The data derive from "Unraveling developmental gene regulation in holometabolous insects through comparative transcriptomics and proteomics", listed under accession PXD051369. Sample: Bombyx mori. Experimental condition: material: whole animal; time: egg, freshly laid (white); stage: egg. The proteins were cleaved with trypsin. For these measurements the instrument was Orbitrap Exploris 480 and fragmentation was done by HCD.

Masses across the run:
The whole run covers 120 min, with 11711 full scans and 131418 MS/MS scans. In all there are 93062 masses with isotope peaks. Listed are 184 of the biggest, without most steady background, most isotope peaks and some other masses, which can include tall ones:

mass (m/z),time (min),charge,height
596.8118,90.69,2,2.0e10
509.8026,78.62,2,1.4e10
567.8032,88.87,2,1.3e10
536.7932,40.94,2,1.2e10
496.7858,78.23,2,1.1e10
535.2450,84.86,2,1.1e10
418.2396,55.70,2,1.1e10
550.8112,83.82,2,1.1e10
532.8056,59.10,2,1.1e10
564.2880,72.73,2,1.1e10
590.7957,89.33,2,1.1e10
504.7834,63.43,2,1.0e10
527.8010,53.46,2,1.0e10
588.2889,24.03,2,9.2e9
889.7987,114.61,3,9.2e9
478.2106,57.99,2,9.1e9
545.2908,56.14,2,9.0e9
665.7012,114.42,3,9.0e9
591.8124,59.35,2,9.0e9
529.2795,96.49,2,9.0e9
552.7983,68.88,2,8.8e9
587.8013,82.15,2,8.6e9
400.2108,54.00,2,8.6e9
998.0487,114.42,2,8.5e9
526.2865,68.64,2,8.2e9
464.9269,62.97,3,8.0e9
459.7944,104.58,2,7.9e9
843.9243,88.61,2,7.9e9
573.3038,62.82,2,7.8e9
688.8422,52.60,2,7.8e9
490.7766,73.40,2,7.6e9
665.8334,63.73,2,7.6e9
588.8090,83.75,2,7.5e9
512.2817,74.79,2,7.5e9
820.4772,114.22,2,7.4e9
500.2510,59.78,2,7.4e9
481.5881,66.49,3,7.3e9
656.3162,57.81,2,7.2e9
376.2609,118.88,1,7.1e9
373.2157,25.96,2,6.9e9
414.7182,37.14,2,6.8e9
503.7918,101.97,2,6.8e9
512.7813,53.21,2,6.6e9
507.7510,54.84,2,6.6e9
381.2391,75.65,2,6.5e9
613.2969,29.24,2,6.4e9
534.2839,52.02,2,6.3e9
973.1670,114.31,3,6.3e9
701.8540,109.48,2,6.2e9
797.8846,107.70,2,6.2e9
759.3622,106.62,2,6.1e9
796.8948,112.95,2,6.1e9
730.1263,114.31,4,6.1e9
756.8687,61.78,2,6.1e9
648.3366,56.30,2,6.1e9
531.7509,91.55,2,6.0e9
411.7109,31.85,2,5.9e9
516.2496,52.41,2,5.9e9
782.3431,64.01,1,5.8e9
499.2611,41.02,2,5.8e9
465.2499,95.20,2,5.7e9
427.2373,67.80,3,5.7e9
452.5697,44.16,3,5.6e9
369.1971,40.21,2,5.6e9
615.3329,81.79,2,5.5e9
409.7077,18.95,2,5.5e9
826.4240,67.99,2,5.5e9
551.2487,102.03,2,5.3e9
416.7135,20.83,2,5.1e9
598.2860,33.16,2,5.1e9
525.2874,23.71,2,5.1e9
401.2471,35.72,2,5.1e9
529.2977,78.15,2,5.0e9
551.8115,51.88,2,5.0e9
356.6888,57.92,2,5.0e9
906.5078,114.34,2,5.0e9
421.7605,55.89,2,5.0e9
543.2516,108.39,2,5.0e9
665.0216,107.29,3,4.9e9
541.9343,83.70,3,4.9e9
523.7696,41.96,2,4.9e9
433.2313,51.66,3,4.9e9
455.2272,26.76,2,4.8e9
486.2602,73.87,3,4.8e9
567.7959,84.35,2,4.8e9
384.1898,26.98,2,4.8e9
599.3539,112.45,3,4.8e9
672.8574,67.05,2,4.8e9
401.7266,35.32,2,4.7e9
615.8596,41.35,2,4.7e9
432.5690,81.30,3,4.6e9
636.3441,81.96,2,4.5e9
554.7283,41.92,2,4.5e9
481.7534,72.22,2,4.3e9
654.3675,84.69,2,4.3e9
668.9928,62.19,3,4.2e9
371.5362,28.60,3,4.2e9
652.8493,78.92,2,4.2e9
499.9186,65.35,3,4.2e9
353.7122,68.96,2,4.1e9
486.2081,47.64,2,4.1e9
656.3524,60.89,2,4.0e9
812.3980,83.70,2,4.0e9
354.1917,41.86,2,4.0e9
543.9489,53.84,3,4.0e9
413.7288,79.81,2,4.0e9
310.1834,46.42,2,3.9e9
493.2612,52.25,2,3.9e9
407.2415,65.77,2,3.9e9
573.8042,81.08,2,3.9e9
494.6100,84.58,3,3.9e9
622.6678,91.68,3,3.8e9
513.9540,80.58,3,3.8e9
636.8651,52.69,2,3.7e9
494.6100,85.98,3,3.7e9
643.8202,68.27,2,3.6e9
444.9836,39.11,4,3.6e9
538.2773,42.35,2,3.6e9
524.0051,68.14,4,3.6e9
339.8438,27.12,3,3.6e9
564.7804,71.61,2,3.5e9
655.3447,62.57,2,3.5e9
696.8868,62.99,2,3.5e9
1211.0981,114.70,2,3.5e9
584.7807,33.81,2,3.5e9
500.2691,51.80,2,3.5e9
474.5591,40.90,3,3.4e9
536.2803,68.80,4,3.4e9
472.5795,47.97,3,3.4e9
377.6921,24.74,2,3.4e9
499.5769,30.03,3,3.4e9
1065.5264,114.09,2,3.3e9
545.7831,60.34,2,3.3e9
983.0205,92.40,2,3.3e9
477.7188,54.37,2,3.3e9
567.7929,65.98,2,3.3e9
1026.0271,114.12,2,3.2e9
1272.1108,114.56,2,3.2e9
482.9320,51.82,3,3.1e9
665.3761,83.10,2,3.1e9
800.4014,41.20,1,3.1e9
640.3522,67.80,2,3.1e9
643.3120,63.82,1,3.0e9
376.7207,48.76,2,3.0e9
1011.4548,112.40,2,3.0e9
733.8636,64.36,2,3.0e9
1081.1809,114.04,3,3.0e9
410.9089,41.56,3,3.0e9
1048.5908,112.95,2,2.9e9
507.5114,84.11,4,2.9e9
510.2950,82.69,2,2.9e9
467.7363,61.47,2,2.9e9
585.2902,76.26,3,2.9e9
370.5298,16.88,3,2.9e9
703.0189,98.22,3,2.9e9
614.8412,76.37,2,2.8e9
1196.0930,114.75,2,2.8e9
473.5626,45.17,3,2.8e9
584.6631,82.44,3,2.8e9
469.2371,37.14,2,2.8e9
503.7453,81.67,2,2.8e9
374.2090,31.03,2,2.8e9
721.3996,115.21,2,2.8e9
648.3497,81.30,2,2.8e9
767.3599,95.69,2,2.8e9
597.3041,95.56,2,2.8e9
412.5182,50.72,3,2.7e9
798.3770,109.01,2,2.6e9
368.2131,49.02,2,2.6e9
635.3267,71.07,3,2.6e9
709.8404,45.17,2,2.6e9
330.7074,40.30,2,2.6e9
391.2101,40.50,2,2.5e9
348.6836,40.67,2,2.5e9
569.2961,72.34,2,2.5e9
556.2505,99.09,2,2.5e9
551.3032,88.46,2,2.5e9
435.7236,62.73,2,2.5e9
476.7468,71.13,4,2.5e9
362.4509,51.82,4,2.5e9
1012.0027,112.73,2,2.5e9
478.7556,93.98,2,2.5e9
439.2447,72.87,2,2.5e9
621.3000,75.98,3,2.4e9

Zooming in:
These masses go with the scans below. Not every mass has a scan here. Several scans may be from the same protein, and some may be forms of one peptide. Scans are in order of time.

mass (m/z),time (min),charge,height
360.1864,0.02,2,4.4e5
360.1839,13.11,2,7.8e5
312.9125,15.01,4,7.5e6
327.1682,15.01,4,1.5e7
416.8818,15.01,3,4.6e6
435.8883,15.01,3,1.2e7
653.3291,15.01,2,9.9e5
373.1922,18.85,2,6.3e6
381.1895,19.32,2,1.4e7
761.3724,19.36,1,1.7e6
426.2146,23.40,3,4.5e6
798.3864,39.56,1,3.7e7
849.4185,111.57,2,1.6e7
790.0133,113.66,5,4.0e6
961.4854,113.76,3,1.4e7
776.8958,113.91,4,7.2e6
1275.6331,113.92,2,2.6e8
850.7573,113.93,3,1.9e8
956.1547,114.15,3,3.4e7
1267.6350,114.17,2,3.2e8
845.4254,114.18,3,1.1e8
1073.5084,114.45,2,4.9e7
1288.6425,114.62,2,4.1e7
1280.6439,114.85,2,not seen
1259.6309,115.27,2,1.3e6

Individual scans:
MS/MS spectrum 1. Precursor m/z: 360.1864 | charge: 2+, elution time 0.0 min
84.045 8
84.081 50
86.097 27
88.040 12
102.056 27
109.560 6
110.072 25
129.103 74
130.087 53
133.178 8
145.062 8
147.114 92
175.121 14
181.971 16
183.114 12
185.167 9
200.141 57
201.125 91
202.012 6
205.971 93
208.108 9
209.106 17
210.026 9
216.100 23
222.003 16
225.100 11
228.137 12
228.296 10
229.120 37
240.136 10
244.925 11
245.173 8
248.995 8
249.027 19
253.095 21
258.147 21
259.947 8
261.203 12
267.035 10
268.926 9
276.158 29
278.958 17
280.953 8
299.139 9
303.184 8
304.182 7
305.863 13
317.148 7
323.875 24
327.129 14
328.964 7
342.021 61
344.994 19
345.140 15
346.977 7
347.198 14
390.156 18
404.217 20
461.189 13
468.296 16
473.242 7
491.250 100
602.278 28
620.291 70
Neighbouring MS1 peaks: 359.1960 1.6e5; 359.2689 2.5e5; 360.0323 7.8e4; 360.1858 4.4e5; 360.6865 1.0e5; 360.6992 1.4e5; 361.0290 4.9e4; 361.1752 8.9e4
Assignment: VESGAEK (90%)
Protein: Vitellogenin (VG, Q27309)
Fragment assignments: 147.114 [y1], 276.158 [y2], 347.198 [y3], 404.217 [y4], 491.250 [y5], 620.291 [y6], 229.120 [b2], 129.103 [y1-H2O], 130.087 [y1-NH3], 258.147 [y2-H2O], 473.242 [y5-H2O], 602.278 [y6-H2O], 201.125 [a2], 216.100 [int(SGA)], 84.045 [imm(E-H2O)], 84.081 [imm(K-NH3)], 102.056 [imm(E)]

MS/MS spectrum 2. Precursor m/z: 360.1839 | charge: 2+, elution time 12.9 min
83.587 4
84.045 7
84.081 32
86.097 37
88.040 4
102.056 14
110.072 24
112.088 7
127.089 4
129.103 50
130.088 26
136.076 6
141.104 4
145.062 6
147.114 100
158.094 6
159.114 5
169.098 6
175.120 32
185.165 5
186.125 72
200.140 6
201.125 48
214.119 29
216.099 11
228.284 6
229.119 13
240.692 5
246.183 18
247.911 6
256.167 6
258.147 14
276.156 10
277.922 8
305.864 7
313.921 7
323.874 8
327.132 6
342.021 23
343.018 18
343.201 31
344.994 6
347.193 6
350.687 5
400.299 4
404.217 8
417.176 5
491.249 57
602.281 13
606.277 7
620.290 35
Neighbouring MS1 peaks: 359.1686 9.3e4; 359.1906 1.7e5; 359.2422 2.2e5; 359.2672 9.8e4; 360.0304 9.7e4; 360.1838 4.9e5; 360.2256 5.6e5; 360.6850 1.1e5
Same precursor as scan 1, but 13 min later. The peaks in common include scan 1's b2, y1, y2, y3, y4, y5 and y6.
Assignment: VESGAEK (98%)
Protein: Vitellogenin (VG, Q27309)
Fragment assignments: 147.114 [y1], 276.156 [y2], 347.193 [y3], 404.217 [y4], 491.249 [y5], 620.290 [y6], 229.119 [b2], 129.103 [y1-H2O], 130.088 [y1-NH3], 258.147 [y2-H2O], 602.281 [y6-H2O], 201.125 [a2], 216.099 [int(SGA)], 84.045 [imm(E-H2O)], 84.081 [imm(K-NH3)], 102.056 [imm(E)]

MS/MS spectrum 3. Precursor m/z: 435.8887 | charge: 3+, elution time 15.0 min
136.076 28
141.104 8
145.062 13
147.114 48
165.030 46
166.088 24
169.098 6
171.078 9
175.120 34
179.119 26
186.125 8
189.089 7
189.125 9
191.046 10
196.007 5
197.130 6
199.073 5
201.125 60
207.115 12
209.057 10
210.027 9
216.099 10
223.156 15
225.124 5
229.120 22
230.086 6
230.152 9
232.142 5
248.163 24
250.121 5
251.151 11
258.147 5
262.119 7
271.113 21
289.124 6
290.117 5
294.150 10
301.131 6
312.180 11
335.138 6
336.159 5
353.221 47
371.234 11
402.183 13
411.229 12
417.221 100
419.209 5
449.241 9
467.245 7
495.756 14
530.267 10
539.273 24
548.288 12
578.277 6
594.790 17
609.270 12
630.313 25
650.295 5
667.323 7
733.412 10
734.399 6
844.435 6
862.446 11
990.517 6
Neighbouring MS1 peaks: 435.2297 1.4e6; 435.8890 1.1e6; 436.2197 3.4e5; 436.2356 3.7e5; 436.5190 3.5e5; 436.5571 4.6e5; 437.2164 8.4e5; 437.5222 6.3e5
Relative to scan 1, the neutral mass is about 586.29 Da heavier. Recurring here: that scan's b2 and y1. Shifted by that mass: that scan's y2 to 862.446 (y6 here), y4 to 990.517 (y8 here).
Assignment: VESGAEK[Carbamidomethyl]HYTK (85%)
Protein: Vitellogenin (VG, Q27309)
Fragment assignments: 147.114 [y1], 248.163 [y2], 411.229 [y3], 548.288 [y4], 733.412 [y5], 862.446 [y6], 467.245 [y7++], 990.517 [y8], 495.756 [y8++], 539.273 [y9++], 229.120 [b2], 230.152 [y2-H2O], 530.267 [y4-H2O], 844.435 [y6-H2O], 594.790 [y10-H2O++], 201.125 [a2], 216.099 [int(SGA)], 402.183 [int(HYT)], 136.076 [imm(Y)]

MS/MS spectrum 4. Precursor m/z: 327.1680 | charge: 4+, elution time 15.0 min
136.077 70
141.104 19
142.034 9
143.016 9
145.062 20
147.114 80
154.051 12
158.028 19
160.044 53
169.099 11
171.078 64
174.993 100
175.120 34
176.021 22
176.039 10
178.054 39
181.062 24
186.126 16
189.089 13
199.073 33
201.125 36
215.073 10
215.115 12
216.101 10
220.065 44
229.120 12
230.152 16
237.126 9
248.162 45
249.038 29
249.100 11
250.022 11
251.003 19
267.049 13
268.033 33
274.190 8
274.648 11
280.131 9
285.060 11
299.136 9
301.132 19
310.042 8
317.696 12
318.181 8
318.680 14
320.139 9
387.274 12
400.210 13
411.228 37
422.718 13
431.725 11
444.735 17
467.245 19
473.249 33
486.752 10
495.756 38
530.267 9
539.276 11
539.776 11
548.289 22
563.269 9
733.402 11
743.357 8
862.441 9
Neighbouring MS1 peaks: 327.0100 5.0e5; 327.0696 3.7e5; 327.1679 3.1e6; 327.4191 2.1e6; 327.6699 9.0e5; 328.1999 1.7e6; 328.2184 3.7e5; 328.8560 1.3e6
The same neutral mass as scan 3, in a different charge state and at about the same time. Recurring here: that scan's y2, y3, y4, y5, y6, y7++, y8++ and y9++.
Assignment: VESGAEK[Carbamidomethyl]HYTK (90%)
Protein: Vitellogenin (VG, Q27309)
Fragment assignments: 147.114 [y1], 248.162 [y2], 411.228 [y3], 548.289 [y4], 274.648 [y4++], 733.402 [y5], 862.441 [y6], 431.725 [y6++], 467.245 [y7++], 495.756 [y8++], 539.276 [y9++], 229.120 [b2], 230.152 [y2-H2O], 530.267 [y4-H2O], 422.718 [y6-H2O++], 486.752 [y8-H2O++], 201.125 [a2], 216.101 [int(SGA)], 136.077 [imm(Y)], 539.776 [y9++ isotope]

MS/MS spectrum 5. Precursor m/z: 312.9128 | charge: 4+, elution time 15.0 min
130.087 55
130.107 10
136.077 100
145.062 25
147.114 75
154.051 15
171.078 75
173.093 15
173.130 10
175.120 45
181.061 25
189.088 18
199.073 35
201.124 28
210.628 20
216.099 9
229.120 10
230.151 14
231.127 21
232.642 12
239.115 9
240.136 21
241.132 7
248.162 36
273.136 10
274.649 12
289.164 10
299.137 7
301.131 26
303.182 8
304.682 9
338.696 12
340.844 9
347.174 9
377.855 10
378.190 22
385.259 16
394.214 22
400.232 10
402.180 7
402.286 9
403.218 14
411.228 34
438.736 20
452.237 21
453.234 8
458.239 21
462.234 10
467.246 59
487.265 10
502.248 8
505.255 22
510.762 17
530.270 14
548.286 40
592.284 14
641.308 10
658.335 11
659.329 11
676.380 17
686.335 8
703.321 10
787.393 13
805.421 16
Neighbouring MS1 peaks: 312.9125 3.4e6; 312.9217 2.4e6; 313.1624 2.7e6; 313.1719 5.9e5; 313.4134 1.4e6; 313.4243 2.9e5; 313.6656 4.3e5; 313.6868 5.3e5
Against scan 4, this peptide measures about 57.02 Da lighter. Shared peaks include that scan's b2, y1, y2, y3, y4 and y4++. Moved by the same mass, divided by the ion's charge: that scan's y5 to 676.380, y6 to 805.421, y6++ to 403.218, y7++ to 438.736, y8++ to 467.246.
Assignment: VESGAEKHYTK (99%)
Protein: Vitellogenin (VG, Q27309)
Fragment assignments: 147.114 [y1], 248.162 [y2], 411.228 [y3], 548.286 [y4], 274.649 [y4++], 676.380 [y5], 338.696 [y5++], 805.421 [y6], 403.218 [y6++], 438.736 [y7++], 467.246 [y8++], 510.762 [y9++], 340.844 [y9+++], 229.120 [b2], 130.087 [y1-NH3], 230.151 [y2-H2O], 530.270 [y4-H2O], 394.214 [y6-H2O++], 458.239 [y8-H2O++], 502.248 [y9-NH3++], 201.124 [a2], 145.062 [int(SG)], 216.099 [int(SGA)], 273.136 [int(HY-CO)], 301.131 [int(HY)], 402.180 [int(HYT)], 136.077 [imm(Y)]

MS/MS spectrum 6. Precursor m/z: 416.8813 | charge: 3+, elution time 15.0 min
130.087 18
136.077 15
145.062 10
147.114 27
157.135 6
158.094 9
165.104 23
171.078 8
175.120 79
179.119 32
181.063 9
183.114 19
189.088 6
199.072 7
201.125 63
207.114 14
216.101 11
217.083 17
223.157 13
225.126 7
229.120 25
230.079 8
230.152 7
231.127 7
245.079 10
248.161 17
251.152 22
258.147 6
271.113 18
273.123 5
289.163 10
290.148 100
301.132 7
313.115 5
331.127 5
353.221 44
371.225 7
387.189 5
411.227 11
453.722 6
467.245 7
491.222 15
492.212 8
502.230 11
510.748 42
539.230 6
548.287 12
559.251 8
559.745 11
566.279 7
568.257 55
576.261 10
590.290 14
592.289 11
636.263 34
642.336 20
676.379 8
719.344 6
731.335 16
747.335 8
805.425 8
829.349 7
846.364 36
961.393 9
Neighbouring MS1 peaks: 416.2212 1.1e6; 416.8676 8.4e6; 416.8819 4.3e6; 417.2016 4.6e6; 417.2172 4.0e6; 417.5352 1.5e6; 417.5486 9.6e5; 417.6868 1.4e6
Same neutral mass as scan 5, in a different charge state and at about the same time. Shared peaks include scan 5's b2, y1, y2, y3, y4, y5, y6 and y8++.
Assignment: VESGAEKHYTK (99%)
Protein: Vitellogenin (VG, Q27309)
Fragment assignments: 147.114 [y1], 248.161 [y2], 411.227 [y3], 548.287 [y4], 676.379 [y5], 805.425 [y6], 467.245 [y8++], 229.120 [b2], 130.087 [y1-NH3], 230.152 [y2-H2O], 566.279 [y10-H2O++], 201.125 [a2], 216.101 [int(SGA)], 136.077 [imm(Y)]

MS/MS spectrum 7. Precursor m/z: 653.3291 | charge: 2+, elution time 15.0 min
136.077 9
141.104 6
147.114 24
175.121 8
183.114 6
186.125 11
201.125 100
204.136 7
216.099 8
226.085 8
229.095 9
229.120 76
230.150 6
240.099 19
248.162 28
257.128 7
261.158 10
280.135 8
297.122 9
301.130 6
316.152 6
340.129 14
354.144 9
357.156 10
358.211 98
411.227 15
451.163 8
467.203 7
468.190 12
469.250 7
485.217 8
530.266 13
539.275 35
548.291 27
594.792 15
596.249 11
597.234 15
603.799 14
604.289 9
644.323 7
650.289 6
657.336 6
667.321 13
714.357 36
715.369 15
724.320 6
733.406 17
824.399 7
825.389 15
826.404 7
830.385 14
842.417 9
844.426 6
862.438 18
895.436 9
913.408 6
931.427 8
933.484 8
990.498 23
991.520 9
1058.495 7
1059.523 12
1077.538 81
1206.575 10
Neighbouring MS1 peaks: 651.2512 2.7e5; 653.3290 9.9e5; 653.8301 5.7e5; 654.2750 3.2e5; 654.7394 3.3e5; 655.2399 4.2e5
The same neutral mass as scan 3, at another charge and at about the same time. The peaks in common include scan 3's y1, y2, y3, y4, y5, y6, y8 and y9++.
Assignment: VESGAEK[Carbamidomethyl]HYTK (75%)
Protein: Vitellogenin (VG, Q27309), if the peptide is right
Fragment assignments: 147.114 [y1], 248.162 [y2], 411.227 [y3], 548.291 [y4], 733.406 [y5], 862.438 [y6], 933.484 [y7], 990.498 [y8], 1077.538 [y9], 539.275 [y9++], 1206.575 [y10], 603.799 [y10++], 229.120 [b2], 316.152 [b3], 895.436 [b8], 1058.495 [b9], 230.150 [y2-H2O], 844.426 [y6-H2O], 1059.523 [y9-H2O], 594.792 [y10-H2O++], 201.125 [a2], 644.323 [precursor-H2O++], 216.099 [int(SGA)], 301.130 [int(HY)], 136.077 [imm(Y)]

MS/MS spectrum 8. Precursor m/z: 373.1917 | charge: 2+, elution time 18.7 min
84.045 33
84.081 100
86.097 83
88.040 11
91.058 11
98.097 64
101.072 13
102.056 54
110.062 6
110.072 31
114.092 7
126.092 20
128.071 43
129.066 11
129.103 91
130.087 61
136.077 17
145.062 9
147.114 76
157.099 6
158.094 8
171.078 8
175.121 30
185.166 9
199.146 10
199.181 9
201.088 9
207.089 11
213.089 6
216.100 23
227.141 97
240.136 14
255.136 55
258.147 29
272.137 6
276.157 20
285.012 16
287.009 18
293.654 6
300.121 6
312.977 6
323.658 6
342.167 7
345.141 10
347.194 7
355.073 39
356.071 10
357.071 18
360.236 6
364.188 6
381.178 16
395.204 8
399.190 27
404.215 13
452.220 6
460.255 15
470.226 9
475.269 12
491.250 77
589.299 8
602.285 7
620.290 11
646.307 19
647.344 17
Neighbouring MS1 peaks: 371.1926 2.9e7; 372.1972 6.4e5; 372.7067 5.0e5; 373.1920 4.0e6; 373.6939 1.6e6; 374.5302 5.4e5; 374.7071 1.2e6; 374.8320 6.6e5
Against scan 1, the neutral mass is about 26.01 Da heavier. The peaks in common include scan 1's y1, y2, y3, y4, y5 and y6. Moved by the same mass: that scan's b2 to 255.136.
Assignment: [Delta:H(2)C(2)]-VESGAEK (90%)
Protein: Vitellogenin (VG, Q27309)
Fragment assignments: 147.114 [y1], 276.157 [y2], 347.194 [y3], 404.215 [y4], 491.250 [y5], 620.290 [y6], 126.092 [b1], 255.136 [b2], 342.167 [b3], 399.190 [b4], 470.226 [b5], 129.103 [y1-H2O], 130.087 [y1-NH3], 258.147 [y2-H2O], 602.285 [y6-H2O], 381.178 [b4-H2O], 452.220 [b5-H2O], 98.097 [a1], 227.141 [a2], 364.188 [precursor-H2O++], 101.072 [int(GA-CO)], 129.066 [int(GA)], 145.062 [int(SG)], 201.088 [int(AE)], 216.100 [int(SGA)], 345.141 [int(ESGA)], 84.045 [imm(E-H2O)], 84.081 [imm(K-NH3)], 102.056 [imm(E)]

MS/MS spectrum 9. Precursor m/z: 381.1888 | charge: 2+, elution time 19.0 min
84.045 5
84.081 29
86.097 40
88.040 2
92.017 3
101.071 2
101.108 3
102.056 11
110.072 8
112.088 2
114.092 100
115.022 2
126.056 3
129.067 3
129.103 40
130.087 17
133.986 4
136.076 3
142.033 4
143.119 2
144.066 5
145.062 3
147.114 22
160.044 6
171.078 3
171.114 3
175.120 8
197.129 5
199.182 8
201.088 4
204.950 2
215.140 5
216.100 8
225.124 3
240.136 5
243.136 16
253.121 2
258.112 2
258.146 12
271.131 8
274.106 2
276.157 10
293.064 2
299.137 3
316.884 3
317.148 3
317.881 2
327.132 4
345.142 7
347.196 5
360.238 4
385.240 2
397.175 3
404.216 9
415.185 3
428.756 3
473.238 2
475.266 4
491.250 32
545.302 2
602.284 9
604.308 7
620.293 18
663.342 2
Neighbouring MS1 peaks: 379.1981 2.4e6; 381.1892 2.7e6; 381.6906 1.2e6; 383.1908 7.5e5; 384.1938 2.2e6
Compared with scan 1, the neutral mass is about 42.00 Da heavier. Shared peaks include that scan's y1, y2, y3, y4, y5 and y6. Moved by the same mass: scan 1's b2 to 271.131.
Assignment: [Acetyl]-VESGAEK (90%)
Protein: Vitellogenin (VG, Q27309)
Fragment assignments: 147.114 [y1], 276.157 [y2], 347.196 [y3], 404.216 [y4], 491.250 [y5], 620.293 [y6], 271.131 [b2], 415.185 [b4], 129.103 [y1-H2O], 130.087 [y1-NH3], 258.146 [y2-H2O], 473.238 [y5-H2O], 602.284 [y6-H2O], 253.121 [b2-H2O], 397.175 [b4-H2O], 114.092 [a1], 243.136 [a2], 101.071 [int(GA-CO)], 129.067 [int(GA)], 145.062 [int(SG)], 201.088 [int(AE)], 216.100 [int(SGA)], 258.112 [int(GAE)], 274.106 [int(ESG)], 345.142 [int(ESGA)], 84.045 [imm(E-H2O)], 84.081 [imm(K-NH3)], 101.108 [imm(K)], 102.056 [imm(E)]

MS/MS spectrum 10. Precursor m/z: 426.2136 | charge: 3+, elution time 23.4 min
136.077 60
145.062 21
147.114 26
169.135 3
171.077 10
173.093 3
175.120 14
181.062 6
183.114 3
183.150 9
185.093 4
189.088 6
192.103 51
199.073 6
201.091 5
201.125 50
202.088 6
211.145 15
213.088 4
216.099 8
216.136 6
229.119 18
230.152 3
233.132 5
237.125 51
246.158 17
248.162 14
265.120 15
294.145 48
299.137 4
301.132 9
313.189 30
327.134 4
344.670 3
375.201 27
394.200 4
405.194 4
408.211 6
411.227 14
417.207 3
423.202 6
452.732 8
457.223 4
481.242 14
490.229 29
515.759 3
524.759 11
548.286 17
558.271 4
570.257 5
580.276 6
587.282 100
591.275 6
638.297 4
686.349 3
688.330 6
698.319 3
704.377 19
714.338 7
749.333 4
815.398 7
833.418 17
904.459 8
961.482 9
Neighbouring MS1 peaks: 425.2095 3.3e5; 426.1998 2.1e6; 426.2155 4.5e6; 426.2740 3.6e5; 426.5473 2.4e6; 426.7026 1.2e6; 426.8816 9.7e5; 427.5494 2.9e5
Against scan 5, the neutral mass is about 28.00 Da heavier. Recurring here: that scan's b2, y1, y2, y3 and y4. Shifted by that mass, divided by the ion's charge: that scan's y5 to 704.377, y6 to 833.418, y7++ to 452.732, y8++ to 481.242, y9++ to 524.759.
Assignment: VESGAEK[Formyl]HYTK (90%)
Protein: Vitellogenin (VG, Q27309)
Fragment assignments: 147.114 [y1], 248.162 [y2], 411.227 [y3], 548.286 [y4], 704.377 [y5], 833.418 [y6], 904.459 [y7], 452.732 [y7++], 961.482 [y8], 481.242 [y8++], 524.759 [y9++], 229.119 [b2], 230.152 [y2-H2O], 394.200 [y3-NH3], 408.211 [y6-H2O++], 515.759 [y9-H2O++], 580.276 [y10-H2O++], 201.125 [a2], 216.099 [int(SGA)], 423.202 [int(EK[Formyl]H)], 457.223 [int(K[Formyl]HY)], 558.271 [int(K[Formyl]HYT)], 136.077 [imm(Y)]

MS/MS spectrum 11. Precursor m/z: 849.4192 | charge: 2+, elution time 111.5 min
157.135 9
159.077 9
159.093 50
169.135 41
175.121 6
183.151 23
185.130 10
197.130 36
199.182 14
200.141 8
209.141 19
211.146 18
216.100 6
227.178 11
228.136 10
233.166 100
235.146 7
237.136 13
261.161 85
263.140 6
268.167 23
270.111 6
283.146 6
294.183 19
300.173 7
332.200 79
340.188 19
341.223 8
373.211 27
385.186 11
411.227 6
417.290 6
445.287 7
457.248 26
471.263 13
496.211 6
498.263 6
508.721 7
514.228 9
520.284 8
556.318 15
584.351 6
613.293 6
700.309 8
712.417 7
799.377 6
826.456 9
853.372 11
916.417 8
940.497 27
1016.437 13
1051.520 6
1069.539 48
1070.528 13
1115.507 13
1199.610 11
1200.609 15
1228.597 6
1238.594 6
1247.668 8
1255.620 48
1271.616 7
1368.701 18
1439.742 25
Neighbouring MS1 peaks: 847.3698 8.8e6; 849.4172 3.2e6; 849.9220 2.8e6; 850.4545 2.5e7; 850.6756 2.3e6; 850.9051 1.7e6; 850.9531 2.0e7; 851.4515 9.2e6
Assignment: VYNQDQVSIMFPVAS (60%)
Protein: Vitellogenin (VG, Q27309), if the peptide is right
Fragment assignments: 373.211 [y4], 520.284 [y5], 263.140 [b2], 159.077 [y2-H2O], 916.417 [b8-H2O], 235.146 [a2]

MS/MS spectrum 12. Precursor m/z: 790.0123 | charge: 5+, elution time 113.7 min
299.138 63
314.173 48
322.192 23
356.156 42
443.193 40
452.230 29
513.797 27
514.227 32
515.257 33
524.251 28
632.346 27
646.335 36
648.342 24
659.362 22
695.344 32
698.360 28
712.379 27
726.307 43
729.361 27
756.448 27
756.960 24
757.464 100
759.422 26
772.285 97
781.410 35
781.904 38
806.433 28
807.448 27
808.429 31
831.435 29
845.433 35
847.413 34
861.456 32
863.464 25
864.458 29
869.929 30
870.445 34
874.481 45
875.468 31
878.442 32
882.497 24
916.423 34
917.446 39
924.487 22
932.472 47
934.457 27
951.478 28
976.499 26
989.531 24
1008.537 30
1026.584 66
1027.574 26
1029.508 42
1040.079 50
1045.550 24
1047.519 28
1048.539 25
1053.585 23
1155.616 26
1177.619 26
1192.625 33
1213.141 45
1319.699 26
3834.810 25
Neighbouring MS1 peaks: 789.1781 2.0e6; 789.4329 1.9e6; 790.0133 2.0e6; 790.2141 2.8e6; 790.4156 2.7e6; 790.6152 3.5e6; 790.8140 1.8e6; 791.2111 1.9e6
Assignment: VYNQDQVSIMFPVASGMPFIFKYKEPAVIHFQSK (90%)
Protein: Vitellogenin (VG, Q27309)
Fragment assignments: 646.335 [y5], 759.422 [y6], 1026.584 [y9], 513.797 [y9++], 1155.616 [y10], 861.456 [y14++], 1040.079 [y17++], 1177.619 [y20++], 1213.141 [y21++], 874.481 [y23+++], 847.413 [b7], 1047.519 [b9], 916.423 [b8-H2O], 1029.508 [b9-H2O]

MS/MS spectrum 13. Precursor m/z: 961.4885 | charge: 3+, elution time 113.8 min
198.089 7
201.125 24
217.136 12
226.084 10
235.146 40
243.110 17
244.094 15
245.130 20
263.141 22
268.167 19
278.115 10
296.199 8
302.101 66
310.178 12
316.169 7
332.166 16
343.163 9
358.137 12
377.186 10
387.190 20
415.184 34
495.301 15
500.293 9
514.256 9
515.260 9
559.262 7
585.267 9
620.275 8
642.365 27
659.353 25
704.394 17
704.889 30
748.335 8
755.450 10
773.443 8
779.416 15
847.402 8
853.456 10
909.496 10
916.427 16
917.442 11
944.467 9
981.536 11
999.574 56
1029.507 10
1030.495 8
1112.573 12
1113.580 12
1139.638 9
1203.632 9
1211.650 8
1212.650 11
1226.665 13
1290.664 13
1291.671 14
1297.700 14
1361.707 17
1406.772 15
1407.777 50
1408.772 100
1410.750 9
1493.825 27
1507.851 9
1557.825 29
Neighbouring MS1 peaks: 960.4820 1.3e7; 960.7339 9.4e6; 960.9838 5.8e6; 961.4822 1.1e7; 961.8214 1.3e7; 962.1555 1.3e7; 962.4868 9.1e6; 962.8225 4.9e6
Assignment: VYNQDQVSIMFPVASGM[Oxidation]PFIFK[Carbamidomethyl]YK (90%)
Protein: Vitellogenin (VG, Q27309)
Fragment assignments: 310.178 [y2], 495.301 [y3], 642.365 [y4], 755.450 [y5], 999.574 [y7], 500.293 [y7++], 1203.632 [y9], 1290.664 [y10], 1361.707 [y11], 1557.825 [y13], 779.416 [y13++], 263.141 [b2], 377.186 [b3], 620.275 [b5], 748.335 [b6], 847.402 [b7], 1139.638 [y9-CH4SO], 1226.665 [y10-CH4SO], 1297.700 [y11-CH4SO], 1493.825 [y13-CH4SO], 245.130 [b2-H2O], 916.427 [b8-H2O], 1029.507 [b9-H2O], 1030.495 [b9-NH3], 235.146 [a2], 268.167 [int(PVA)], 332.166 [int(SIM)], 343.163 [int(DQV)], 358.137 [int(NQD)], 559.262 [int(PVASGM[Oxidation])], 1291.671 [y10 isotope]

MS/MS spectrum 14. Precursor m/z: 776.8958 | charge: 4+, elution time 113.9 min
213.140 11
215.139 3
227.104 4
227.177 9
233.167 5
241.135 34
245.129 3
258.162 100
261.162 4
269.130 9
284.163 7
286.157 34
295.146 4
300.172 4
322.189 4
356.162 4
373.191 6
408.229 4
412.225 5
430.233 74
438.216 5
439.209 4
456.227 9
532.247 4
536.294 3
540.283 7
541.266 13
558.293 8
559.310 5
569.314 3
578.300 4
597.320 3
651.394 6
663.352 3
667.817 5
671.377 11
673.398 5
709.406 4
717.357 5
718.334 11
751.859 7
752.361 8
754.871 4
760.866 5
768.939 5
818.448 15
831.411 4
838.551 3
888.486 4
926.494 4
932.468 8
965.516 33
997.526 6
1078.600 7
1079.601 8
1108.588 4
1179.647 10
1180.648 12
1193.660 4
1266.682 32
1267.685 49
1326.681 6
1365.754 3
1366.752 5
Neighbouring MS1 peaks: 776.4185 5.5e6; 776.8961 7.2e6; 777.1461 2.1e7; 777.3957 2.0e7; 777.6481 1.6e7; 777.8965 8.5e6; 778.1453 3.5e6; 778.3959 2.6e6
Assignment: HYTK[Carbamidomethyl]VYNQDQVSIMFPVASGMPFIFK (20%); alternatively H[Carbamidomethyl]YTKVYNQDQVSIMFPVASGMPFIFK (10%); alternatively [Carbamidomethyl]-HYTKVYNQDQVSIMFPVASGMPFIFK (10%)
Too few site-determining ions to place the modification firmly.
Protein: Vitellogenin (VG, Q27309), if the peptide is right
Fragment assignments for the leading candidate: 651.394 [y5], 926.494 [y8], 997.526 [y9], 1193.660 [y11], 597.320 [y11++], 667.817 [b10++], 717.357 [b11++], 760.866 [b12++], 1078.600 [y10-H2O], 540.283 [y10-NH3++], 831.411 [b6-H2O], 751.859 [b12-H2O++], 752.361 [b12-NH3++], 1079.601 [y10-H2O isotope]

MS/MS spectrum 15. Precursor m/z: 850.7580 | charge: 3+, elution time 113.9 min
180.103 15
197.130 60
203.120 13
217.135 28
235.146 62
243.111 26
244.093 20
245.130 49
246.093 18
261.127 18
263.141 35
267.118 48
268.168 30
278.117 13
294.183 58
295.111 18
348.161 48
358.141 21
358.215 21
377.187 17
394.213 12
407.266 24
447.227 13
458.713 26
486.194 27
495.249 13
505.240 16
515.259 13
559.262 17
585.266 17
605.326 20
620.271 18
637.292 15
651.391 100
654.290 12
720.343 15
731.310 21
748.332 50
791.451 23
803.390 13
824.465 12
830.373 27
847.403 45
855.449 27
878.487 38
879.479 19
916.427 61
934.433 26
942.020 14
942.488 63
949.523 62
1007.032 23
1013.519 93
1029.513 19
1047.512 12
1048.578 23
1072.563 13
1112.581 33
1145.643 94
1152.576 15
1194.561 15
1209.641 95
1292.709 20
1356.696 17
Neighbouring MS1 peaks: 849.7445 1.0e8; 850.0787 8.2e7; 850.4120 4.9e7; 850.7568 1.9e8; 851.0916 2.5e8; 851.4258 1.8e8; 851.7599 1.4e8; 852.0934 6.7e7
Relative to scan 13, this peptide measures about 332.19 Da lighter. Shared peaks include that scan's b2, b3, b5, b6 and b7.
Assignment: VYNQDQVSIM[Oxidation]FPVASGM[Oxidation]PFIFK (99%)
Protein: Vitellogenin (VG, Q27309)
Fragment assignments: 294.183 [y2], 407.266 [y3], 651.391 [y5], 855.449 [y7], 942.488 [y8], 1013.519 [y9], 1112.581 [y10], 1209.641 [y11], 605.326 [y11++], 1356.696 [y12], 263.141 [b2], 377.187 [b3], 505.240 [b4], 620.271 [b5], 748.332 [b6], 847.403 [b7], 934.433 [b8], 1047.512 [b9], 1194.561 [b10], 791.451 [y7-CH4SO], 878.487 [y8-CH4SO], 949.523 [y9-CH4SO], 1145.643 [y11-CH4SO], 1292.709 [y12-CH4SO], 245.130 [b2-H2O], 731.310 [b6-NH3], 830.373 [b7-NH3], 916.427 [b8-H2O], 1029.513 [b9-H2O], 235.146 [a2], 197.130 [int(PV)], 243.111 [int(NQ)], 244.093 [int(QD)], 261.127 [int(IM[Oxidation])], 267.118 [int(M[Oxidation]F-CO)], 268.168 [int(PVA)], 278.117 [int(YN)], 295.111 [int(M[Oxidation]F)], 348.161 [int(SIM[Oxidation])], 358.141 [int(NQD)], 358.215 [int(PFI)], 447.227 [int(VSIM[Oxidation])], 486.194 [int(NQDQ)], 559.262 [int(PVASGM[Oxidation])]

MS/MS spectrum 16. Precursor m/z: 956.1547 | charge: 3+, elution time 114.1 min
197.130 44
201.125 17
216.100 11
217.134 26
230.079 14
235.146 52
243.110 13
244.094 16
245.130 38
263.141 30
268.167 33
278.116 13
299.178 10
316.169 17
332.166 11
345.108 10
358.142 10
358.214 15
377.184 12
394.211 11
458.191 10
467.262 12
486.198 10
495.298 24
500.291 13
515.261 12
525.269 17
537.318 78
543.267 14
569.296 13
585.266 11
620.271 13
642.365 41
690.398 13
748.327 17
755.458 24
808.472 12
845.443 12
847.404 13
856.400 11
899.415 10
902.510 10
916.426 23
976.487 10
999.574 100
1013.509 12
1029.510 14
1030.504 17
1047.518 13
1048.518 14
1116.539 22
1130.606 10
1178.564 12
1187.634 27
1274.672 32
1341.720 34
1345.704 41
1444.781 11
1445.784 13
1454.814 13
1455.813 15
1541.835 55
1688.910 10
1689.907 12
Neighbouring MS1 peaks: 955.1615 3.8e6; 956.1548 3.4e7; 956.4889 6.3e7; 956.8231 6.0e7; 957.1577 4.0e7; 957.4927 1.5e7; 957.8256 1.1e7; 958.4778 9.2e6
Against scan 13, this peptide measures about 16.00 Da lighter. Recurring here: scan 13's b5, b6, b7, y3, y4, y5, y7 and y7++. Moved by the same mass: that scan's y9 to 1187.634, y10 to 1274.672, y11 to 1345.704, y13 to 1541.835.
Assignment: VYNQDQVSIMFPVASGMPFIFK[Carbamidomethyl]YK (65%); alternatively VYNQDQVSIMFPVASGMPFIFKYK[Carbamidomethyl] (5%)
Too few site-determining ions to place the modification firmly.
Protein: Vitellogenin (VG, Q27309), if the peptide is right
Fragment assignments for the leading candidate: 495.298 [y3], 642.365 [y4], 755.458 [y5], 902.510 [y6], 999.574 [y7], 500.291 [y7++], 1130.606 [y8], 1187.634 [y9], 1274.672 [y10], 1345.704 [y11], 1444.781 [y12], 1541.835 [y13], 1688.910 [y14], 263.141 [b2], 377.184 [b3], 620.271 [b5], 748.327 [b6], 847.404 [b7], 1047.518 [b9], 1178.564 [b10], 245.130 [b2-H2O], 916.426 [b8-H2O], 1029.510 [b9-H2O], 1030.504 [b9-NH3], 235.146 [a2], 197.130 [int(PV)], 201.125 [int(SI)], 216.100 [int(ASG)], 243.110 [int(NQ)], 244.094 [int(QD)], 268.167 [int(PVA)], 278.116 [int(YN)], 332.166 [int(SIM)], 358.214 [int(PFI)], 486.198 [int(NQDQ)], 543.267 [int(PVASGM)], 690.398 [int(PFIFK[Carbamidomethyl])], 1048.518 [b9 isotope], 1445.784 [y12 isotope], 1689.907 [y14 isotope]

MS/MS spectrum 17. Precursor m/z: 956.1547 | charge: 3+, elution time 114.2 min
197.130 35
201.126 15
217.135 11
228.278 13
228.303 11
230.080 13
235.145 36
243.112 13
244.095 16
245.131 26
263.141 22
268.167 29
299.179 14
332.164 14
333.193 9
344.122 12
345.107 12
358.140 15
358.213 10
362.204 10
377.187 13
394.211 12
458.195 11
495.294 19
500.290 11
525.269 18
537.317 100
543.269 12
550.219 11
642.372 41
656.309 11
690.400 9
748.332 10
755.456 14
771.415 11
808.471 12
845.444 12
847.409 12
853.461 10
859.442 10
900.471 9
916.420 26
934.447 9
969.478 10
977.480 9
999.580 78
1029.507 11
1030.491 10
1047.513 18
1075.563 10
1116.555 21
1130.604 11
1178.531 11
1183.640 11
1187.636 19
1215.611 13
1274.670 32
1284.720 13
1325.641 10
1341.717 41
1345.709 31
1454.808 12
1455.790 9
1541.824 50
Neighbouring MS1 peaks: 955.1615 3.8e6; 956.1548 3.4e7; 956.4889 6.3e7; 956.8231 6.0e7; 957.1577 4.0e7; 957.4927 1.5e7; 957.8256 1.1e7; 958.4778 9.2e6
Relative to scan 13, the neutral mass is about 16.00 Da lighter. Recurring here: that scan's b3, b6, b7, y3, y4, y5, y7 and y7++. Moved by the same mass, divided by the ion's charge: that scan's y9 to 1187.636, y10 to 1274.670, y11 to 1345.709, y13 to 1541.824, y13++ to 771.415.
Assignment: VYNQDQVSIMFPVASGMPFIFK[Carbamidomethyl]YK (70%); alternatively VYNQDQVSIMFPVASGMPFIFKYK[Carbamidomethyl] (5%)
Too few site-determining ions to place the modification firmly.
Protein: Vitellogenin (VG, Q27309), if the peptide is right
Fragment assignments for the leading candidate: 495.294 [y3], 642.372 [y4], 755.456 [y5], 999.580 [y7], 500.290 [y7++], 1130.604 [y8], 1187.636 [y9], 1274.670 [y10], 1345.709 [y11], 1541.824 [y13], 771.415 [y13++], 263.141 [b2], 377.187 [b3], 748.332 [b6], 847.409 [b7], 934.447 [b8], 1047.513 [b9], 1178.531 [b10], 1325.641 [b11], 245.131 [b2-H2O], 916.420 [b8-H2O], 1029.507 [b9-H2O], 1030.491 [b9-NH3], 235.145 [a2], 197.130 [int(PV)], 201.126 [int(SI)], 243.112 [int(NQ)], 244.095 [int(QD)], 268.167 [int(PVA)], 332.164 [int(SIM)], 333.193 [int(FK[Carbamidomethyl])], 358.140 [int(NQD)], 358.213 [int(PFI)], 690.400 [int(PFIFK[Carbamidomethyl])], 853.461 [int(PFIFK[Carbamidomethyl]Y)]

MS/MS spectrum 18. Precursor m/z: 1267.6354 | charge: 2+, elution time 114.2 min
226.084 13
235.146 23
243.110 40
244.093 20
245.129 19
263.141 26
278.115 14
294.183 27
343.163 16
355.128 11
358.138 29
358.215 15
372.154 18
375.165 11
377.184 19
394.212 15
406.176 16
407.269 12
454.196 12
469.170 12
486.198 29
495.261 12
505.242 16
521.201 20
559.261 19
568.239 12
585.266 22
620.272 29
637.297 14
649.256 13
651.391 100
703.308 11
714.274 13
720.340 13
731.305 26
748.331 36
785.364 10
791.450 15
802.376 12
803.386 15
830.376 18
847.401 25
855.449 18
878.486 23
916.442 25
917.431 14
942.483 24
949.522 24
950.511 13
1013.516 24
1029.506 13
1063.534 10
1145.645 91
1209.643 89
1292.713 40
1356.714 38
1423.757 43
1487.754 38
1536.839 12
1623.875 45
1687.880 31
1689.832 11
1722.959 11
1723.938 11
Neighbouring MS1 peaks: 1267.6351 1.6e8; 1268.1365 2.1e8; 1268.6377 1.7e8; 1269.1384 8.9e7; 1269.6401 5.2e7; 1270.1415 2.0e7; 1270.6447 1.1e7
Against scan 15, the neutral mass is about 16.00 Da lighter. The peaks in common include scan 15's y2, y3, y5, y7, y8, y9, y11 and y12.
Assignment: VYNQDQVSIMFPVASGM[Oxidation]PFIFK (99%)
Protein: Vitellogenin (VG, Q27309)
Fragment assignments: 294.183 [y2], 407.269 [y3], 651.391 [y5], 855.449 [y7], 942.483 [y8], 1013.516 [y9], 1209.643 [y11], 1356.714 [y12], 1487.754 [y13], 1687.880 [y15], 263.141 [b2], 377.184 [b3], 505.242 [b4], 620.272 [b5], 748.331 [b6], 847.401 [b7], 791.450 [y7-CH4SO], 878.486 [y8-CH4SO], 949.522 [y9-CH4SO], 1145.645 [y11-CH4SO], 1292.713 [y12-CH4SO], 1423.757 [y13-CH4SO], 1536.839 [y14-CH4SO], 1623.875 [y15-CH4SO], 245.129 [b2-H2O], 731.305 [b6-NH3], 830.376 [b7-NH3], 1029.506 [b9-H2O], 235.146 [a2], 720.340 [a6], 243.110 [int(NQ)], 244.093 [int(QD)], 278.115 [int(YN)], 343.163 [int(DQV)], 358.138 [int(NQD)], 358.215 [int(PFI)], 372.154 [int(QDQ)], 406.176 [int(YNQ)], 486.198 [int(NQDQ)], 521.201 [int(YNQD)], 559.261 [int(PVASGM[Oxidation])]

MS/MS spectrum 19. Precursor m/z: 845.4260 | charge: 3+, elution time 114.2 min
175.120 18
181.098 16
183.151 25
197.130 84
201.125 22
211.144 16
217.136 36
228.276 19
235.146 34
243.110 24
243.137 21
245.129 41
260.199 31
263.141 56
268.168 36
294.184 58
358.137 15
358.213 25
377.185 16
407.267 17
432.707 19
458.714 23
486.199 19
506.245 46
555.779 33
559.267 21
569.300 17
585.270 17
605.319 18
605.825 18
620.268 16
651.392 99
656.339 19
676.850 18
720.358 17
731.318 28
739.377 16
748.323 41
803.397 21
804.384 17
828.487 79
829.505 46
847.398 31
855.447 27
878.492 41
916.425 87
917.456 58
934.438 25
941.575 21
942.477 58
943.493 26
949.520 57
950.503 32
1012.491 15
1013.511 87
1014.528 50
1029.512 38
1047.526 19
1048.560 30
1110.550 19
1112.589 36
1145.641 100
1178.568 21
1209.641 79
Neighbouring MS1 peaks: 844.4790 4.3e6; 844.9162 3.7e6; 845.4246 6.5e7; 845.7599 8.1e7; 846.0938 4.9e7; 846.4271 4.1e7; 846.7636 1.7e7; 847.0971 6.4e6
The same neutral mass as scan 18, in a different charge state and at about the same time. The peaks in common include scan 18's b7, y2, y3, y5, y7, y8, y9 and y11.
Assignment: VYNQDQVSIMFPVASGM[Oxidation]PFIFK (99%)
Protein: Vitellogenin (VG, Q27309)
Fragment assignments: 294.184 [y2], 407.267 [y3], 651.392 [y5], 855.447 [y7], 942.477 [y8], 1013.511 [y9], 1112.589 [y10], 1209.641 [y11], 605.319 [y11++], 263.141 [b2], 377.185 [b3], 620.268 [b5], 748.323 [b6], 847.398 [b7], 934.438 [b8], 1047.526 [b9], 1178.568 [b10], 949.520 [y9-CH4SO], 1145.641 [y11-CH4SO], 245.129 [b2-H2O], 731.318 [b6-NH3], 916.425 [b8-H2O], 1029.512 [b9-H2O], 235.146 [a2], 197.130 [int(PV)], 201.125 [int(SI)], 243.110 [int(NQ)], 268.168 [int(PVA)], 358.137 [int(NQD)], 358.213 [int(PFI)], 486.199 [int(NQDQ)], 605.825 [y11++ isotope]

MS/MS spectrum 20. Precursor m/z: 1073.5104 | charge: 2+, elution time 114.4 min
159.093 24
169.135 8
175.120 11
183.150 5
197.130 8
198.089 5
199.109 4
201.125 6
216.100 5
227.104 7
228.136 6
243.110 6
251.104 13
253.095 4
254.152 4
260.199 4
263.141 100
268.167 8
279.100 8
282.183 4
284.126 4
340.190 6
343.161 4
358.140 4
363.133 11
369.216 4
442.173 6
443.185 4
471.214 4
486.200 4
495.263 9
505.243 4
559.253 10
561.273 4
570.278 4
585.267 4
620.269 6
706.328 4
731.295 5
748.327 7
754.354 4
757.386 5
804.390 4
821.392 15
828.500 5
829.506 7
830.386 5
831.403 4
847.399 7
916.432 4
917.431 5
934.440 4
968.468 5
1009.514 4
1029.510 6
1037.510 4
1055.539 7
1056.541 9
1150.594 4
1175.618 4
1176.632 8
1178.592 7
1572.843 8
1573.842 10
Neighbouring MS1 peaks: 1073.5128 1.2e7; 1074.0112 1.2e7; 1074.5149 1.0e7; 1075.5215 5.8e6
Compared with scan 19, the neutral mass is about 388.25 Da lighter. Recurring here: scan 19's b2, b5, b6, b7 and b8. Moved by the same mass: scan 19's y11 to 821.392 (y8 here).
Assignment: VYNQDQVSIMFPVASGM[Oxidation]PF (85%); alternatively VYNQDQVSIMFP[Oxidation]VASGMPF (5%)
Too few site-determining ions to place the modification firmly.
Protein: Vitellogenin (VG, Q27309)
Fragment assignments for the leading candidate: 821.392 [y8], 968.468 [y9], 263.141 [b2], 505.243 [b4], 620.269 [b5], 748.327 [b6], 847.399 [b7], 934.440 [b8], 561.273 [y6-CH4SO], 706.328 [y7-H2O], 731.295 [b6-NH3], 830.386 [b7-NH3], 916.432 [b8-H2O], 1029.510 [b9-H2O], 198.089 [int(ASG-H2O)], 216.100 [int(ASG)], 268.167 [int(PVA)], 343.161 [int(DQV)], 358.140 [int(NQD)], 363.133 [int(ASGM[Oxidation])], 486.200 [int(NQDQ)], 917.431 [b8-H2O isotope]

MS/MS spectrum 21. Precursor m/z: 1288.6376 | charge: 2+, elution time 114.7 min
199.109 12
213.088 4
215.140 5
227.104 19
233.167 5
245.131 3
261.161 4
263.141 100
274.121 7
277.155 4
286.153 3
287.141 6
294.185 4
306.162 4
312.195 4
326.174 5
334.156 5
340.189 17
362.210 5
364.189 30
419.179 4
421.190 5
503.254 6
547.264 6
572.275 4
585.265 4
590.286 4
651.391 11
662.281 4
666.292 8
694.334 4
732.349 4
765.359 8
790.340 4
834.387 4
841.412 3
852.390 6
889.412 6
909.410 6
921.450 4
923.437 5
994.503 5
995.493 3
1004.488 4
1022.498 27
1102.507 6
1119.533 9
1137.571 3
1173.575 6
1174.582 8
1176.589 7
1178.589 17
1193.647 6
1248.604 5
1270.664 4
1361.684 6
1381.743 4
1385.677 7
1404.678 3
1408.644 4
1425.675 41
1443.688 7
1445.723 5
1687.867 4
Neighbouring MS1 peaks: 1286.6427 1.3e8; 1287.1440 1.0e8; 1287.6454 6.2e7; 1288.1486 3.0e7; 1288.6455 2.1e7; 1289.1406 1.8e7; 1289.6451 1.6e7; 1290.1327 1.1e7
Assignment: [Acetyl]-VYNQDQVSIM[Oxidation]FPVASGMPFIFK (30%)
Protein: Vitellogenin (VG, Q27309), if the peptide is right
Fragment assignments: 294.185 [y2], 651.391 [y5], 1193.647 [y11], 1687.867 [y15], 662.281 [b5], 790.340 [b6], 889.412 [b7], 287.141 [b2-H2O], 277.155 [a2]

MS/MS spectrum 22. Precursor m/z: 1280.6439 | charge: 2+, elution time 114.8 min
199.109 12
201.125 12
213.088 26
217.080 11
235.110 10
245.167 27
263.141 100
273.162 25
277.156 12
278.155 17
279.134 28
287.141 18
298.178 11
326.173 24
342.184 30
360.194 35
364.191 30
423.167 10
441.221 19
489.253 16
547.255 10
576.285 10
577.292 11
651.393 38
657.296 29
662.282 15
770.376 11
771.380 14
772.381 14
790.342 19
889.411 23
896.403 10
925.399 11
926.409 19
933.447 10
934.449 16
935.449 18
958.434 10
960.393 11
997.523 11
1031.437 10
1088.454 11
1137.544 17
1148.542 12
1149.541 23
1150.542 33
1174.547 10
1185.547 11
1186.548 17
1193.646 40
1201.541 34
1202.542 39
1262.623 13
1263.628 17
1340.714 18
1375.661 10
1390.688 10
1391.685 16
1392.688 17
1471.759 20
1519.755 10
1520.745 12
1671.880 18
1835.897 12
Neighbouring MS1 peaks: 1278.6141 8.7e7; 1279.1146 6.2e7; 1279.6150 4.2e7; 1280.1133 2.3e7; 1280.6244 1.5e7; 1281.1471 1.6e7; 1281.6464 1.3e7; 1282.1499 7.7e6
Assignment: [Acetyl]-VYNQDQVSIMFPVASGMPFIFK (30%)
Protein: Vitellogenin (VG, Q27309), if the peptide is right
Fragment assignments: 651.393 [y5], 997.523 [y9], 1193.646 [y11], 1340.714 [y12], 1471.759 [y13], 1671.880 [y15], 547.255 [b4], 662.282 [b5], 790.342 [b6], 889.411 [b7], 287.141 [b2-H2O], 958.434 [b8-H2O], 277.156 [a2], 489.253 [int(IMFP)]

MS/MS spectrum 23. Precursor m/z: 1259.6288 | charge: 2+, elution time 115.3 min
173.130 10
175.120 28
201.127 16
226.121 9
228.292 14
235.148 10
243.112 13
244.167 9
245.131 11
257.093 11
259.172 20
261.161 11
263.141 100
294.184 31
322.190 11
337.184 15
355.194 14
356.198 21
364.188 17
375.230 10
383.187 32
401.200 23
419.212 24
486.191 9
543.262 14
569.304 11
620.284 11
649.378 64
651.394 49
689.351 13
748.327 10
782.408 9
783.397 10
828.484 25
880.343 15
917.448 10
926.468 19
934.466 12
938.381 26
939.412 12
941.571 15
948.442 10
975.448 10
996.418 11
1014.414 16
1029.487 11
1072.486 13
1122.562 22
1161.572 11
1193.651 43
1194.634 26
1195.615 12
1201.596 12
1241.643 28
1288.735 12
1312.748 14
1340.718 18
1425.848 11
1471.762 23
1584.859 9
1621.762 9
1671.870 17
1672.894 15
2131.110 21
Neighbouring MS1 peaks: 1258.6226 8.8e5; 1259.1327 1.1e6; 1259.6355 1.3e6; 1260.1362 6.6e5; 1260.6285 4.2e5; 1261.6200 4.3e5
Against scan 19, the neutral mass is about 16.01 Da lighter. The peaks in common include scan 19's b2, b6, y2 and y5. Shifted by that mass: scan 19's y11 to 1193.651.
Assignment: VYNQDQVSIMFPVASGMPFIFK (90%)
Protein: Vitellogenin (VG, Q27309)
Fragment assignments: 294.184 [y2], 651.394 [y5], 1193.651 [y11], 1340.718 [y12], 1471.762 [y13], 1584.859 [y14], 1671.870 [y15], 263.141 [b2], 748.327 [b6], 1201.596 [y21-NH3++], 245.131 [b2-H2O], 235.148 [a2], 543.262 [int(PVASGM)]

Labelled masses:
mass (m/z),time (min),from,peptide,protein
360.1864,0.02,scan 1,VESGAEK,VG
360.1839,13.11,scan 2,VESGAEK,VG
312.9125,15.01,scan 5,VESGAEKHYTK,VG
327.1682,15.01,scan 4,VESGAEK[Carbamidomethyl]HYTK,VG
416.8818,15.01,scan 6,VESGAEKHYTK,VG
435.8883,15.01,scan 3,VESGAEK[Carbamidomethyl]HYTK,VG
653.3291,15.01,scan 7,VESGAEK[Carbamidomethyl]HYTK (uncertain),"VG, if the peptide is right"
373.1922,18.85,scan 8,[Delta:H(2)C(2)]-VESGAEK,VG
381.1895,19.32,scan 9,[Acetyl]-VESGAEK,VG
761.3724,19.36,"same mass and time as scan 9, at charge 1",[Acetyl]-VESGAEK,VG
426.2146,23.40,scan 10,VESGAEK[Formyl]HYTK,VG
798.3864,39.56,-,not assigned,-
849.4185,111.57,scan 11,VYNQDQVSIMFPVAS (uncertain),"VG, if the peptide is right"
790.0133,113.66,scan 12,VYNQDQVSIMFPVASGMPFIFKYKEPAVIHFQSK,VG
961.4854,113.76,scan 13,VYNQDQVSIMFPVASGM[Oxidation]PFIFK[Carbamidomethyl]YK,VG
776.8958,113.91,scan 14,HYTK[Carbamidomethyl]VYNQDQVSIMFPVASGMPFIFK (only a guess),"VG, if the peptide is right"
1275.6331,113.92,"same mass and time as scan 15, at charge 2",VYNQDQVSIM[Oxidation]FPVASGM[Oxidation]PFIFK,VG
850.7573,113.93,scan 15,VYNQDQVSIM[Oxidation]FPVASGM[Oxidation]PFIFK,VG
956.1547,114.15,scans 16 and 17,VYNQDQVSIMFPVASGMPFIFK[Carbamidomethyl]YK (uncertain),"VG, if the peptide is right"
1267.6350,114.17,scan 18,VYNQDQVSIMFPVASGM[Oxidation]PFIFK,VG
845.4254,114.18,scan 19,VYNQDQVSIMFPVASGM[Oxidation]PFIFK,VG
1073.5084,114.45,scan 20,VYNQDQVSIMFPVASGM[Oxidation]PF (site uncertain),VG
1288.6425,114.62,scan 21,[Acetyl]-VYNQDQVSIM[Oxidation]FPVASGMPFIFK (only a guess),"VG, if the peptide is right"
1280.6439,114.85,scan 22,[Acetyl]-VYNQDQVSIMFPVASGMPFIFK (only a guess),"VG, if the peptide is right"
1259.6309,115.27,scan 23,VYNQDQVSIMFPVASGMPFIFK,VG

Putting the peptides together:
- Scans 1, 2, 3, 4, 5, 6, 8, 9, 10, 12, 13, 15, 18, 19, 20 and 23: 6 peptides of Vitellogenin (VG, Q27309). These scans cover residues 914-958 of its 1782 residues. Scans 7, 11, 14, 16, 17, 21 and 22 may belong here too.